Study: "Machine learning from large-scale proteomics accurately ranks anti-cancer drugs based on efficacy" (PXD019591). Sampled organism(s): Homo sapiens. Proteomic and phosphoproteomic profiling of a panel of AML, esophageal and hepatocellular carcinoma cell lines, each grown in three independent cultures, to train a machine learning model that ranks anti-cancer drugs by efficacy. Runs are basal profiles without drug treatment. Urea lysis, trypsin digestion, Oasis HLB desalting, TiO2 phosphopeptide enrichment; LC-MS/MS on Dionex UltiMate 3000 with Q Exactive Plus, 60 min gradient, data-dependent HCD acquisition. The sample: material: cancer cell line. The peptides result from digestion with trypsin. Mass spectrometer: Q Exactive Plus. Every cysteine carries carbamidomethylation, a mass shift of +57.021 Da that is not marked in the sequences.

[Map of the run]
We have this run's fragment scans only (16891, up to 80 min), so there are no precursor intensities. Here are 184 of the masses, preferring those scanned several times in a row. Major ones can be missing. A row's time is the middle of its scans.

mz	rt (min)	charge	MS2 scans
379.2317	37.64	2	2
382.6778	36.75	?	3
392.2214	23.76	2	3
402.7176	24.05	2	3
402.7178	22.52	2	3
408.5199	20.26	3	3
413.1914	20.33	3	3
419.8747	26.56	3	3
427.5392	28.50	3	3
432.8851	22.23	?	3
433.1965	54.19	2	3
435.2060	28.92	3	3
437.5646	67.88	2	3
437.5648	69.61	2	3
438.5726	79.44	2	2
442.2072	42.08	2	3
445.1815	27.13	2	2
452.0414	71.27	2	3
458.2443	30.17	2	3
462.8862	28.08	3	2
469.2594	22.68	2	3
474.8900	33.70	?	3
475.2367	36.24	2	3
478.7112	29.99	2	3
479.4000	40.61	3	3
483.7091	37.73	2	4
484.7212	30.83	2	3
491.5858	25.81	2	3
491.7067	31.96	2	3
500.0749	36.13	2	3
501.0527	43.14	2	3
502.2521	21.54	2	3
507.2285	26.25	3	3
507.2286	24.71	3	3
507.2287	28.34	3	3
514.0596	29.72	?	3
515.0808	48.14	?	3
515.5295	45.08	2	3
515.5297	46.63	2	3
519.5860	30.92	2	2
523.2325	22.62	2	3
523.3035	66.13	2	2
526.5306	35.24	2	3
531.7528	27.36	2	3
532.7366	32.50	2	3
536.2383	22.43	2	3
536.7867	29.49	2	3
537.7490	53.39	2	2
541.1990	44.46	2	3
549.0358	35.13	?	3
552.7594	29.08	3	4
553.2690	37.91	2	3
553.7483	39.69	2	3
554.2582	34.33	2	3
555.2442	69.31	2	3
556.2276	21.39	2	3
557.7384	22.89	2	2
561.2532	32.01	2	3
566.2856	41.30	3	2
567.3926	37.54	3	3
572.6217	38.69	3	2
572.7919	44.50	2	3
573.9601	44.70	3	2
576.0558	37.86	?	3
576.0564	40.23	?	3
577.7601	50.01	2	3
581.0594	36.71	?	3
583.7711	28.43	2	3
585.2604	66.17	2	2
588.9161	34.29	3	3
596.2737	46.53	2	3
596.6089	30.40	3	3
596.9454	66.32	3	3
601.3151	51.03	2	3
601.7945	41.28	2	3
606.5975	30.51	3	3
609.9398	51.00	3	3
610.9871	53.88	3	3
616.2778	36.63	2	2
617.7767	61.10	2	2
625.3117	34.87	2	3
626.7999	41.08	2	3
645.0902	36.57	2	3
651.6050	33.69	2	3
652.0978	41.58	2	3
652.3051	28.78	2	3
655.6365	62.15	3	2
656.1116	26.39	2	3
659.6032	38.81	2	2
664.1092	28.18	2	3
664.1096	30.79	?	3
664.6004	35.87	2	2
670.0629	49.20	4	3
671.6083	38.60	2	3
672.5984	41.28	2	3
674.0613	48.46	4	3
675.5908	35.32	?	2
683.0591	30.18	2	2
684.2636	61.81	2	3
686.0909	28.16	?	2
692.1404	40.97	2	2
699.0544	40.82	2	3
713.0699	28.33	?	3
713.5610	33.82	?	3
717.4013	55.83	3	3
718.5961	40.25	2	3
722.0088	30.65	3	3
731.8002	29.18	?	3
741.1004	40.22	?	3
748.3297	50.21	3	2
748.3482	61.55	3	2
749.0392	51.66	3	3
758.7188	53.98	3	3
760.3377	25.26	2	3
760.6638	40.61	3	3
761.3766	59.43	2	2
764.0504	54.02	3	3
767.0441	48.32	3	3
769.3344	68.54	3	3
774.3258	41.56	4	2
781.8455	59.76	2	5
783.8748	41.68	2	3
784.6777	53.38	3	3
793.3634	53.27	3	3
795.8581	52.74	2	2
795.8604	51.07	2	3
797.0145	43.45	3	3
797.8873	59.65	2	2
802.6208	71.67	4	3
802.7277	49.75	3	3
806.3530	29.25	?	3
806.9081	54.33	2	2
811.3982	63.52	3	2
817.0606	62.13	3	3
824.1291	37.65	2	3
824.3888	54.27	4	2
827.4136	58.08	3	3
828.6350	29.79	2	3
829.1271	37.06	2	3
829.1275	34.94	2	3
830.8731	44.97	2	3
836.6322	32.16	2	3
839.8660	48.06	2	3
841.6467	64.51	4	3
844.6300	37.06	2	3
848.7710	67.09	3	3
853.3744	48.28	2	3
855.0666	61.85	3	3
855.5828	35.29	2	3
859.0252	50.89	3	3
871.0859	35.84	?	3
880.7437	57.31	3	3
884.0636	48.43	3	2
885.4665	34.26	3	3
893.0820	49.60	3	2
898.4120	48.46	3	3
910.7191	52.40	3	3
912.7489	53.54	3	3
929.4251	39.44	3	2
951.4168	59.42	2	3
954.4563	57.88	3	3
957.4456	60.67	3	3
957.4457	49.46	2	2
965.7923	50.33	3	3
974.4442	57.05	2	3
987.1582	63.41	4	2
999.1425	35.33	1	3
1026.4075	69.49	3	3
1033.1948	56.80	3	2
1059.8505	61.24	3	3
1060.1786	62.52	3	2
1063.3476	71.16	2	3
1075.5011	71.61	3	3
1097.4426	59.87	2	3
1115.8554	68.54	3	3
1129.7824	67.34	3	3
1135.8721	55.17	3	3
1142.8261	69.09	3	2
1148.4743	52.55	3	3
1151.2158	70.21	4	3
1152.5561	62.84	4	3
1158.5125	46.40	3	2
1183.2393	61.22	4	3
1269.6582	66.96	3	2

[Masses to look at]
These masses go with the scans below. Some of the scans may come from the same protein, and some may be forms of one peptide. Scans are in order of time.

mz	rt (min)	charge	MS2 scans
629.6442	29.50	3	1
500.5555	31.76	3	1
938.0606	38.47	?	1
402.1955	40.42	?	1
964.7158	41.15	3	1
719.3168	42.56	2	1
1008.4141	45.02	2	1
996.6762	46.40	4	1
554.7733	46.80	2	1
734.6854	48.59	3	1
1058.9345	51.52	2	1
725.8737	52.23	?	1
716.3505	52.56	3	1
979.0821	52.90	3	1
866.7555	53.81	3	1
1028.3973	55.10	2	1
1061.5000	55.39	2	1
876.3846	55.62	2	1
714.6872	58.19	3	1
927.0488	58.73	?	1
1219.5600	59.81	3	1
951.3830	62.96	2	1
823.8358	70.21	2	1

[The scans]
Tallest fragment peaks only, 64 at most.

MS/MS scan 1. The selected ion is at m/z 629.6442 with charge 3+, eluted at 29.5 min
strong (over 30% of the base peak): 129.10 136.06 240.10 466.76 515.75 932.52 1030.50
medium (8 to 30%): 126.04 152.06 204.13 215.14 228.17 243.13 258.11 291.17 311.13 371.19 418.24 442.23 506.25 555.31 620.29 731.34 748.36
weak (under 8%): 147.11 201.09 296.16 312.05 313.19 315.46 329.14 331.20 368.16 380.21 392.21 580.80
Identified fragments: 129.10 -> y1-H2O; 147.11 -> y1; 204.13 -> y2; 215.14 -> a2; 243.13 -> b2; 291.17 -> y3; 313.19 -> internal-QAL; 329.14 -> internal-Q[+0.9840]QA; 371.19 -> b3; 392.21 -> y4; 442.23 -> b4; 506.25 -> y5; 555.31 -> b5; 620.29 -> y6; 748.36 -> y7
Putative peptide: LQ[+0.9840]QALAEQQQQNNTSGK (prob. 0.95)
Protein: Mediator of RNA polymerase II transcription subunit 31 (MED31, Q9Y3C7)

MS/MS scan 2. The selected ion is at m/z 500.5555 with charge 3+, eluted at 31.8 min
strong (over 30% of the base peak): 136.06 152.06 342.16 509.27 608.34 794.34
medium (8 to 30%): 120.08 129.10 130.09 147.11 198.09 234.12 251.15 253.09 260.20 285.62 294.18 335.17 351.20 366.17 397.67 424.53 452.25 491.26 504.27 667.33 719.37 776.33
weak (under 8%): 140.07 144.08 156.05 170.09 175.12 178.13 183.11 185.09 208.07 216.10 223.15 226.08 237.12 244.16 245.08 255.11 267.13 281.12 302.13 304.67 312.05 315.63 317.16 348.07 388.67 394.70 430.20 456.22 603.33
Identified fragments: 120.08 -> F immonium; 129.10 -> y1-H2O; 130.09 -> y1-NH3; 147.11 -> y1; 198.09 -> internal-SQ-H2O; 216.10 -> internal-SQ; 223.15 -> a2; 251.15 -> b2; 253.09 -> internal-HD; 294.18 -> y2; 304.67 -> y6^2+; 351.20 -> y3; 366.17 -> b3; 397.67 -> b8-H3PO4^2+; 452.25 -> y4; 491.26 -> y5-H2O; 509.27 -> y5; 608.34 -> y6; 719.37 -> y7-NH3; 794.34 -> b8-H3PO4
Putative peptide: LHDS[+79.9663]SGSQVGTGFK (prob. 0.45); alternatively LHDSS[+79.9663]GSQVGTGFK (prob. 0.40); alternatively LHDSSGS[+79.9663]QVGTGFK (prob. 0.15)
The peaks do not settle the modification site.
Protein: E3 SUMO-protein ligase RanBP2 (RANBP2, P49792)

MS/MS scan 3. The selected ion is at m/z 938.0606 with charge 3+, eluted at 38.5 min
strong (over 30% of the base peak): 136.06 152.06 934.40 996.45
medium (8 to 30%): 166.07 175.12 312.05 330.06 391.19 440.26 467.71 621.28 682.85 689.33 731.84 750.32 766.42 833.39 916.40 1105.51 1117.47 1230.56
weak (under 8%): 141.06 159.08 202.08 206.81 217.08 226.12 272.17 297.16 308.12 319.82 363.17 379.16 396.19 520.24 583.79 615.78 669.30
Identified fragments: 141.06 -> internal-GT-H2O; 159.08 -> internal-GT; 175.12 -> y1; 202.08 -> internal-NS; 217.08 -> internal-SE; 308.12 -> internal-SGY; 379.16 -> internal-NYT; 391.19 -> y3; 467.71 -> y8^2+; 520.24 -> y4; 615.78 -> y11-H3PO4^2+; 621.28 -> y5; 669.30 -> b13-H2O^2+; 689.33 -> b6; 750.32 -> y6; 833.39 -> b8; 916.40 -> y8-H2O; 996.45 -> b9; 1117.47 -> y10-H3PO4; 1230.56 -> y11-H3PO4
Putative peptide: RGPNYTSGYGTNSELS[+79.9663]NPSETESER (prob. 0.85)
Protein: RNA-binding protein FXR1 (FXR1, P51114)

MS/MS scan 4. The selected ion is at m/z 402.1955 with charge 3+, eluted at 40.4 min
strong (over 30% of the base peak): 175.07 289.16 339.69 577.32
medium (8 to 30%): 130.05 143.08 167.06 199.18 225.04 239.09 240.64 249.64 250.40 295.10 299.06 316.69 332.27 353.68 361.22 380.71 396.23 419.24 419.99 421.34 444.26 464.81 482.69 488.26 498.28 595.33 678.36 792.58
Identified fragments: 175.07 -> a2; 240.64 -> y4-H2O^2+; 249.64 -> y4^2+; 289.16 -> y5-H2O^2+; 339.69 -> y6-H3PO4^2+; 361.22 -> y3; 396.23 -> y7-H3PO4^2+; 498.28 -> y4; 577.32 -> y5-H2O; 595.33 -> y5; 678.36 -> y6-H3PO4
Putative peptide: DSLIT[+79.9663]PHVSR (prob. 0.85)
Protein: E3 SUMO-protein ligase RanBP2 (RANBP2, P49792) (or a close relative)

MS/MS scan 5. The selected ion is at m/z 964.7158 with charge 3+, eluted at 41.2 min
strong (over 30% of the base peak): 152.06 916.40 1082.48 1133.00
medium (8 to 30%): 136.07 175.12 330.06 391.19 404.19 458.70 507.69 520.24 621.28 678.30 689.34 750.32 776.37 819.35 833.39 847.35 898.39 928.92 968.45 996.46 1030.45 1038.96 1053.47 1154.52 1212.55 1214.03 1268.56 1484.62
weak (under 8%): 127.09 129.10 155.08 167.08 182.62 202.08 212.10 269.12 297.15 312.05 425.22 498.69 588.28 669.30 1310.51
Compared with scan 3, the neutral mass is about 79.97 Da heavier. Shared peaks include scan 3's b6, b8, b9, y1, y3, y4, y5 and y6. Moved by the same mass, divided by the ion's charge: scan 3's y8^2+ to 507.69.
Identified fragments: 127.09 -> internal-GP-CO; 155.08 -> internal-GP; 175.12 -> y1; 202.08 -> internal-NS; 212.10 -> internal-PN; 269.12 -> internal-GPN; 391.19 -> y3; 425.22 -> b4; 458.70 -> y8-H3PO4^2+; 498.69 -> y8-H2O^2+; 507.69 -> y8^2+; 520.24 -> y4; 588.28 -> b5; 621.28 -> y5; 669.30 -> b13-H2O^2+; 678.30 -> b13^2+; 689.34 -> b6; 750.32 -> y6; 776.37 -> b7; 819.35 -> y7-H3PO4; 833.39 -> b8; 916.40 -> y8-H3PO4; 968.45 -> a9; 996.46 -> b9; 1030.45 -> y9-H3PO4; 1053.47 -> b10; 1154.52 -> b11; 1268.56 -> b12; 1310.51 -> y11-H3PO4; 1484.62 -> b14
Putative peptide: RGPNYTSGYGTNSELS[+79.9663]NPS[+79.9663]ETESER (prob. 0.98)
Protein: RNA-binding protein FXR1 (FXR1, P51114)

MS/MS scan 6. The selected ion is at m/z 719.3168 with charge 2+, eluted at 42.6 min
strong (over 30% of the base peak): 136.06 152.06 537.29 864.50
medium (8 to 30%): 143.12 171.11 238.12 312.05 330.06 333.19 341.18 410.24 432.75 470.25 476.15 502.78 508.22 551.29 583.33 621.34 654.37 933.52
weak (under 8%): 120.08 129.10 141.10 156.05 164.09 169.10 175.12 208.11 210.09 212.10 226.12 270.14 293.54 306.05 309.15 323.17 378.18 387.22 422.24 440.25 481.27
Identified fragments: 141.10 -> a2; 169.10 -> b2; 175.12 -> y1; 238.12 -> b3-H3PO4; 309.15 -> b4-H3PO4; 333.19 -> y3; 432.75 -> y8^2+; 470.25 -> y4; 476.15 -> b5-H3PO4; 502.78 -> y10-H3PO4^2+; 583.33 -> y5; 654.37 -> y6; 864.50 -> y8; 933.52 -> y9-H3PO4
Putative peptide: APS[+79.9663]AS[+79.9663]PLALHASR (prob. 0.99)
Protein: MICAL-like protein 1 (MICALL1, Q8N3F8)

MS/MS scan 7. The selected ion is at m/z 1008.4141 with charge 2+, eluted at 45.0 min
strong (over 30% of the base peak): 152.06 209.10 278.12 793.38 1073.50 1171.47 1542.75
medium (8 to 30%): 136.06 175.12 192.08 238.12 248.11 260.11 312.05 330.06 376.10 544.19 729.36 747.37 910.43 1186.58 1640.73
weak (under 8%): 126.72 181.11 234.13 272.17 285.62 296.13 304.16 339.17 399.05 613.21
Identified fragments: 175.12 -> y1; 181.11 -> a2; 209.10 -> b2; 278.12 -> b3-H3PO4; 304.16 -> y2; 376.10 -> b3; 544.19 -> b5; 613.21 -> b6-H2O; 747.37 -> b8-H3PO4; 793.38 -> y7; 1073.50 -> y10-H3PO4; 1171.47 -> y10; 1186.58 -> y11-H3PO4; 1542.75 -> y15-H3PO4; 1640.73 -> y15
Putative peptide: AHS[+79.9663]PASTLPNS[+79.9663]PGSTFER (prob. 0.90)
Protein: Collagen alpha-1(XVII) chain (COL17A1, Q9UMD9)

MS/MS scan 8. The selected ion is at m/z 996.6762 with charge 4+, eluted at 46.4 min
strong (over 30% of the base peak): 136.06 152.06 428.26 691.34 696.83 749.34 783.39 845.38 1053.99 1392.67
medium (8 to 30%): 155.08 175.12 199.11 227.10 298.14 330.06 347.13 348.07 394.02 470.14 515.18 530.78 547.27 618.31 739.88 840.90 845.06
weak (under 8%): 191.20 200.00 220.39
Identified fragments: 175.12 -> y1; 298.14 -> internal-PEA; 347.13 -> b4-H2O; 428.26 -> y4; 618.31 -> y12^2+; 739.88 -> y15^2+; 783.39 -> y16^2+; 840.90 -> y17^2+; 845.38 -> y24^3+; 1053.99 -> y21-H3PO4^2+
Putative peptide: GGSYVFQSDEGPEPEAEES[+79.9663]DLDSGSVHSASGRPDGPVR (prob. 0.50)
Protein: Chromodomain-helicase-DNA-binding protein 3 (CHD3, Q12873), if the peptide is right

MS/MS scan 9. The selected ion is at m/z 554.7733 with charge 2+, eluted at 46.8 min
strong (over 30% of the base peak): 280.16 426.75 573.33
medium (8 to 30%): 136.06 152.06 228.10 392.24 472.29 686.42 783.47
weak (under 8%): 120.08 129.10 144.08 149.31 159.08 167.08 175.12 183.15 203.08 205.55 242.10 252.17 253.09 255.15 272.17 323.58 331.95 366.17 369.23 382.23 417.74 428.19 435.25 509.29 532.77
Identified fragments: 159.08 -> b2; 175.12 -> y1; 228.10 -> b3-H3PO4; 255.15 -> y2-NH3; 272.17 -> y2; 392.24 -> y7^2+; 426.75 -> y8-H3PO4^2+; 472.29 -> y4; 573.33 -> y5; 686.42 -> y6; 783.47 -> y7
Putative peptide: SAS[+79.9663]PLTSLPR (prob. 0.99)
Protein: Chromodomain-helicase-DNA-binding protein 9 (CHD9, Q3L8U1)

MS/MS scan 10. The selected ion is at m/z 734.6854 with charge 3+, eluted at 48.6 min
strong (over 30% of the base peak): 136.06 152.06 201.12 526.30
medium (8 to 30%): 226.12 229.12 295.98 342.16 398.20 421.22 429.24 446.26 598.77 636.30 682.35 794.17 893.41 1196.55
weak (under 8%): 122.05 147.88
Identified fragments: 201.12 -> a2; 229.12 -> b2; 429.24 -> y4; 526.30 -> y5; 598.77 -> b11^2+; 682.35 -> y7-H3PO4; 893.41 -> y8; 1196.55 -> b11
Putative peptide: DLGTQNHTSELILSS[+79.9663]PPGQK (prob. 0.70); alternatively DLGTQNHTSELILS[+79.9663]SPPGQK (prob. 0.20)
The peaks do not settle the modification site.
Protein: Microtubule-associated tumor suppressor 1 (MTUS1, Q9ULD2)

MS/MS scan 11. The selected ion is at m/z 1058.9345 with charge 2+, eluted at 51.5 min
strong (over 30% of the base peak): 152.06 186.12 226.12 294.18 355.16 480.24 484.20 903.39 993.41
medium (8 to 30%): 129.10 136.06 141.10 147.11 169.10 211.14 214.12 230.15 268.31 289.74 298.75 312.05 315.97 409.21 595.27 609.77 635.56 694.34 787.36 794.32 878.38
Identified fragments: 129.10 -> y1-H2O; 147.11 -> y1; 186.12 -> a2; 214.12 -> b2; 226.12 -> internal-PQ; 294.18 -> y2; 355.16 -> internal-PQE; 409.21 -> y3; 480.24 -> y4; 484.20 -> internal-PQEE; 595.27 -> y5; 694.34 -> y6; 878.38 -> y8-H3PO4; 903.39 -> y16-H3PO4^2+; 993.41 -> y9-H3PO4
Putative peptide: NVPQEESLEDS[+79.9663]DVDADFK (prob. 0.98)
Protein: Importin subunit alpha-4 (KPNA3, O00505)

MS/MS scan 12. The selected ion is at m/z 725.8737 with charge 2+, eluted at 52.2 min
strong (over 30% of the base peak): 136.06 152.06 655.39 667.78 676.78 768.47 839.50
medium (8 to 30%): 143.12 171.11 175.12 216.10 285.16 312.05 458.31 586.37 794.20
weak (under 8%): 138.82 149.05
Identified fragments: 143.12 -> a2; 171.11 -> b2; 175.12 -> y1; 216.10 -> internal-NT; 285.16 -> b3; 458.31 -> y4; 586.37 -> y6; 655.39 -> y7-H3PO4; 768.47 -> y8-H3PO4; 839.50 -> y9-H3PO4
Putative peptide: AVNTQALS[+79.9663]GAGILR (prob. 0.99)
Protein: Sorting nexin-2 (SNX2, O60749)

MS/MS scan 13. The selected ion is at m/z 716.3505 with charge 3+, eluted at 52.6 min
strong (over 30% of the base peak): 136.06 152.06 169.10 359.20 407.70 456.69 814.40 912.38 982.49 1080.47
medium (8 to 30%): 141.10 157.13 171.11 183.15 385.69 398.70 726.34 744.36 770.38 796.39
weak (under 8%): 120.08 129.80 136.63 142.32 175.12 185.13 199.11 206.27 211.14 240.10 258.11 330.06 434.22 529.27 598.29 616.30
Identified fragments: 141.10 -> internal-PA-CO; 157.13 -> a2; 169.10 -> internal-PA; 171.11 -> internal-PT-CO; 175.12 -> y1; 183.15 -> internal-LP-CO; 185.13 -> b2; 199.11 -> internal-PT; 211.14 -> internal-LP; 240.10 -> internal-EQ-H2O; 258.11 -> internal-EQ; 359.20 -> y3; 407.70 -> y8-H3PO4^2+; 456.69 -> y8^2+; 616.30 -> y6-H3PO4; 726.34 -> b7-H2O; 744.36 -> b7; 814.40 -> y8-H3PO4; 912.38 -> y8; 982.49 -> y10-H3PO4; 1080.47 -> y10
Putative peptide: ALEQSQSLPLPAPTSTS[+79.9663]PSR (prob. 0.70); alternatively ALEQSQSLPLPAPTS[+79.9663]TSPSR (prob. 0.10); alternatively ALEQSQSLPLPAPTST[+79.9663]SPSR (prob. 0.05)
The peaks do not settle the modification site.
Protein: Guanine nucleotide exchange factor DBS (MCF2L, O15068)

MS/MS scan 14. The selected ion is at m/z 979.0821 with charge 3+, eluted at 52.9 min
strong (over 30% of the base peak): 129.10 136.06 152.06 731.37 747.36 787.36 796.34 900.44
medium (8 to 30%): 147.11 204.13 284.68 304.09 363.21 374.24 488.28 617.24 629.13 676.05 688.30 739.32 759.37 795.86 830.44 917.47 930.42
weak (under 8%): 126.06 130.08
Identified fragments: 129.10 -> y1-H2O; 130.08 -> y1-NH3; 147.11 -> y1; 204.13 -> y2; 374.24 -> y4; 488.28 -> y5; 617.24 -> b5; 688.30 -> b6; 731.37 -> y7; 759.37 -> a7; 787.36 -> b7; 830.44 -> y8; 900.44 -> b8; 917.47 -> y9
Putative peptide: RTDEDAVLMDGMTES[+79.9663]DTASVNENGLGK (prob. 0.40); alternatively RTDEDAVLMDGMTESDT[+79.9663]ASVNENGLGK (prob. 0.25); alternatively RTDEDAVLMDGMT[+79.9663]ESDTASVNENGLGK (prob. 0.25)
The peaks do not settle the modification site.
Protein: a variant or close relative of RNA-binding protein FXR1 (FXR1, P51114)

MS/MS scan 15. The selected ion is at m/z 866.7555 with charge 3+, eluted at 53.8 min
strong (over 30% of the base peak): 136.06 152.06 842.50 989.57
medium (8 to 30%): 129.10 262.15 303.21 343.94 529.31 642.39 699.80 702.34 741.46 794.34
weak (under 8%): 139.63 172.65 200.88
Identified fragments: 303.21 -> y2; 529.31 -> y4; 642.39 -> y5; 699.80 -> b13-H3PO4^2+; 702.34 -> b6; 741.46 -> y6; 842.50 -> y7; 989.57 -> y8
Putative peptide: KIEEAMDGSET[+79.9663]PQLFTVLPEKR (prob. 0.70); alternatively KIEEAMDGS[+79.9663]ETPQLFTVLPEKR (prob. 0.20)
The peaks do not settle the modification site.
Protein: Splicing factor 3B subunit 2 (SF3B2, Q13435)

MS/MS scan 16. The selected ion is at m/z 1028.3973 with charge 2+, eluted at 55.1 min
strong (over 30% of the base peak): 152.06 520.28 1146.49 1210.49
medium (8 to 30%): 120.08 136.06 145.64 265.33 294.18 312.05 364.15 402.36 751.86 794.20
Identified fragments: 120.08 -> F immonium; 294.18 -> y2; 520.28 -> y4; 1146.49 -> y10-CH4SO; 1210.49 -> y10
Putative peptide: S[+79.9663]QSTTFNPDDM[+15.9949]SEPEFK (prob. 0.30); alternatively SQSTT[+79.9663]FNPDDM[+15.9949]SEPEFK (prob. 0.10); alternatively SQS[+79.9663]TTFNPDDM[+15.9949]SEPEFK (prob. 0.10); alternatively SQST[+79.9663]TFNPDDM[+15.9949]SEPEFK (prob. 0.10)
The peaks do not settle the modification site.
Protein: Liprin-beta-1 (PPFIBP1, Q86W92), if the peptide is right

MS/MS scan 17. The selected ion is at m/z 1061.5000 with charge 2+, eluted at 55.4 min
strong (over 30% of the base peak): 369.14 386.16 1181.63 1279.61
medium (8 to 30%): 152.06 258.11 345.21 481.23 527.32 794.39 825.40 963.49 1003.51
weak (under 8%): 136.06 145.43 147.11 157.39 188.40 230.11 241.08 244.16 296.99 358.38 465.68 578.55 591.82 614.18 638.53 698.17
Identified fragments: 147.11 -> y1; 230.11 -> a2; 241.08 -> b2-NH3; 258.11 -> b2; 345.21 -> y3; 369.14 -> b3-NH3; 386.16 -> b3; 527.32 -> y5-H3PO4; 1181.63 -> y11-H3PO4; 1279.61 -> y11
Putative peptide: QEQINTEPLEDTVLS[+79.9663]PTK (prob. 0.85)
Protein: DNA-directed RNA polymerase I subunit RPA34 (POLR1G, O15446)

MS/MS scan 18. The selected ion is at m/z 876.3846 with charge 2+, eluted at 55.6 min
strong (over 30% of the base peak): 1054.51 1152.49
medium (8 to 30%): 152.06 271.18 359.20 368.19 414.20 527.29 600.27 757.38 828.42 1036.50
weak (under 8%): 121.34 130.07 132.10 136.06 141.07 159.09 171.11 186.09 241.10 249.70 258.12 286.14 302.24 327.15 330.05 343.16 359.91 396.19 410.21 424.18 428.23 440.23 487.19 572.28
Identified fragments: 159.09 -> W immonium; 171.11 -> internal-GL; 186.09 -> b3; 286.14 -> internal-GLD; 343.16 -> internal-GGLD; 359.20 -> y3; 396.19 -> b5-H2O; 414.20 -> b5; 428.23 -> y4-H3PO4; 527.29 -> y5-H3PO4; 572.28 -> a6; 600.27 -> b6; 757.38 -> y7-H3PO4; 828.42 -> y8-H3PO4; 1054.51 -> y10-H3PO4; 1152.49 -> y10
Putative peptide: AGGLDWPEATEVS[+79.9663]PSR (prob. 0.98)
Protein: Plakophilin-3 (PKP3, Q9Y446)

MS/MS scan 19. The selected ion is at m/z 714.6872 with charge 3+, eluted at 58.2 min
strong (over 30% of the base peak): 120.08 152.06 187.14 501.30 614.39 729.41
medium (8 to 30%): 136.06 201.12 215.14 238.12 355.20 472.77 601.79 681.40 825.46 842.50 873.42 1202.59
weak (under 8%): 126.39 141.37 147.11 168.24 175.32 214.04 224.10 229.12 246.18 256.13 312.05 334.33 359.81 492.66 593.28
Identified fragments: 120.08 -> F immonium; 147.11 -> y1; 187.14 -> a2; 201.12 -> internal-DI-CO; 215.14 -> b2; 229.12 -> internal-DI; 238.12 -> internal-PSA-H2O; 246.18 -> y2; 256.13 -> internal-PSA; 355.20 -> internal-PSAV; 501.30 -> y5; 601.79 -> b11-H3PO4^2+; 614.39 -> y6; 681.40 -> b6-H3PO4; 729.41 -> y7; 825.46 -> b8-H3PO4; 842.50 -> y8; 1202.59 -> b11-H3PO4
Putative peptide: TLQRLS[+79.9663]SGFDDIDLPSAVK (prob. 0.55); alternatively TLQRLSS[+79.9663]GFDDIDLPSAVK (prob. 0.35); alternatively T[+79.9663]LQRLSSGFDDIDLPSAVK (prob. 0.10)
The peaks do not settle the modification site.
Protein: Plakophilin-3 (PKP3, Q9Y446)

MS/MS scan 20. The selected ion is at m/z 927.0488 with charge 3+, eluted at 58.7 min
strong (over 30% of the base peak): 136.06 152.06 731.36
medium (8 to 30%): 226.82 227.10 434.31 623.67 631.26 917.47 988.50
Identified fragments: 631.26 -> b6; 731.36 -> y7; 917.47 -> y9; 988.50 -> y10
Putative peptide: TDEDAVLMDGMTES[+79.9663]DTASVNENGLGK (prob. 0.30); alternatively TDEDAVLMDGMT[+79.9663]ESDTASVNENGLGK (prob. 0.20); alternatively TDEDAVLMDGMTESDT[+79.9663]ASVNENGLGK (prob. 0.05)
The peaks do not settle the modification site.
Protein: a variant or close relative of RNA-binding protein FXR1 (FXR1, P51114), if the peptide is right

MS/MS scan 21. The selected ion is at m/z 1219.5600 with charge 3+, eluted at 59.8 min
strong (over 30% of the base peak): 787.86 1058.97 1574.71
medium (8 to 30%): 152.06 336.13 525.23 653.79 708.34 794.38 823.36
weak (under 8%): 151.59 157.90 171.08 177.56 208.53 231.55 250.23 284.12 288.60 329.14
Identified fragments: nothing assigned
Putative peptide: not identified

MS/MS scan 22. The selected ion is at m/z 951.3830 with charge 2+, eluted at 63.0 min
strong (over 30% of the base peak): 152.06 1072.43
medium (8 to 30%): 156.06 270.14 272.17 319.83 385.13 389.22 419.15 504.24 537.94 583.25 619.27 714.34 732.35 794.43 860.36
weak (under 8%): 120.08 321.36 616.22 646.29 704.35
Identified fragments: 389.22 -> y3; 1072.43 -> b8
Putative peptide: NEVY[+79.9663]LMKNT[+79.9663]MENQK (prob. 0.60)
Protein: Coiled-coil domain-containing protein 141 (CCDC141, Q6ZP82), if the peptide is right

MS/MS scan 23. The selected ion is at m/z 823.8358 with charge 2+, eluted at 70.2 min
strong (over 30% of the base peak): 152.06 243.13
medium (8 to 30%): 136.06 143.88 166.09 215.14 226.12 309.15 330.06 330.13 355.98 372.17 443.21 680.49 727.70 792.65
Identified fragments: 166.09 -> y1; 215.14 -> a2; 243.13 -> b2; 330.13 -> internal-EEA; 372.17 -> b3; 443.21 -> b4
Putative peptide: IEEAMDGSET[+79.9663]PQLF (prob. 0.70); alternatively IEEAMDGS[+79.9663]ETPQLF (prob. 0.10)
The peaks do not settle the modification site.
Protein: Splicing factor 3B subunit 2 (SF3B2, Q13435), if the peptide is right

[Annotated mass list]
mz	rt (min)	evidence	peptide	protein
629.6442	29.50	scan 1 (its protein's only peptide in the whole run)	LQ[+0.9840]QALAEQQQQNNTSGK	MED31 (rests on one peptide)
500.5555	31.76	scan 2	LHDS[+79.9663]SGSQVGTGFK (site uncertain)	RANBP2
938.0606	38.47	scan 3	RGPNYTSGYGTNSELS[+79.9663]NPSETESER	FXR1
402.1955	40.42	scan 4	DSLIT[+79.9663]PHVSR	RANBP2 (or a close relative)
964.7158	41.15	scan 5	RGPNYTSGYGTNSELS[+79.9663]NPS[+79.9663]ETESER	FXR1
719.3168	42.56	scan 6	APS[+79.9663]AS[+79.9663]PLALHASR	MICALL1
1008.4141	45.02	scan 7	AHS[+79.9663]PASTLPNS[+79.9663]PGSTFER	COL17A1
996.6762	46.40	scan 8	GGSYVFQSDEGPEPEAEES[+79.9663]DLDSGSVHSASGRPDGPVR (uncertain)	CHD3, if the peptide is right
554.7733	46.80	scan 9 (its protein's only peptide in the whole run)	SAS[+79.9663]PLTSLPR	CHD9 (rests on one peptide)
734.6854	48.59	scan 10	DLGTQNHTSELILSS[+79.9663]PPGQK (site uncertain)	MTUS1
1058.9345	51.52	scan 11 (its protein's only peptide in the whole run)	NVPQEESLEDS[+79.9663]DVDADFK	KPNA3 (rests on one peptide)
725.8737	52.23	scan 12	AVNTQALS[+79.9663]GAGILR	SNX2
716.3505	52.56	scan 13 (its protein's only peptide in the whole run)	ALEQSQSLPLPAPTSTS[+79.9663]PSR (site uncertain)	MCF2L (rests on one peptide)
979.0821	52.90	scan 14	RTDEDAVLMDGMTES[+79.9663]DTASVNENGLGK (site uncertain)	a variant or close relative of FXR1
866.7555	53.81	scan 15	KIEEAMDGSET[+79.9663]PQLFTVLPEKR (site uncertain)	SF3B2
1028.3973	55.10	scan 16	S[+79.9663]QSTTFNPDDM[+15.9949]SEPEFK (only a guess)	PPFIBP1, if the peptide is right
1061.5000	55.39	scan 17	QEQINTEPLEDTVLS[+79.9663]PTK	POLR1G
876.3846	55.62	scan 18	AGGLDWPEATEVS[+79.9663]PSR	PKP3
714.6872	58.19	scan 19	TLQRLS[+79.9663]SGFDDIDLPSAVK (site uncertain)	PKP3
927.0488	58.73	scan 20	TDEDAVLMDGMTES[+79.9663]DTASVNENGLGK (only a guess)	a variant or close relative of FXR1, if the peptide is right
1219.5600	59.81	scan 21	unassigned	-
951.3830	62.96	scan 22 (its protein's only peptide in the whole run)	NEVY[+79.9663]LMKNT[+79.9663]MENQK (uncertain)	CCDC141, if the peptide is right (rests on one peptide)
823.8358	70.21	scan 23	IEEAMDGSET[+79.9663]PQLF (uncertain)	SF3B2, if the peptide is right

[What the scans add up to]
- Scans 2 and 4: 2 peptides of E3 SUMO-protein ligase RanBP2 (RANBP2, P49792). These scans cover residues 1829-1842 and 2446-2455 of its 3224 residues. 1 of the peptides could also come from a close relative.
- Scans 3, 5 and 14: 2 peptides of RNA-binding protein FXR1 (FXR1, P51114) or of its close relatives. Scan 20 may belong here too.
- Scans 18 and 19: 2 peptides of Plakophilin-3 (PKP3, Q9Y446). These scans cover residues 226-241 and 308-326 of its 797 residues.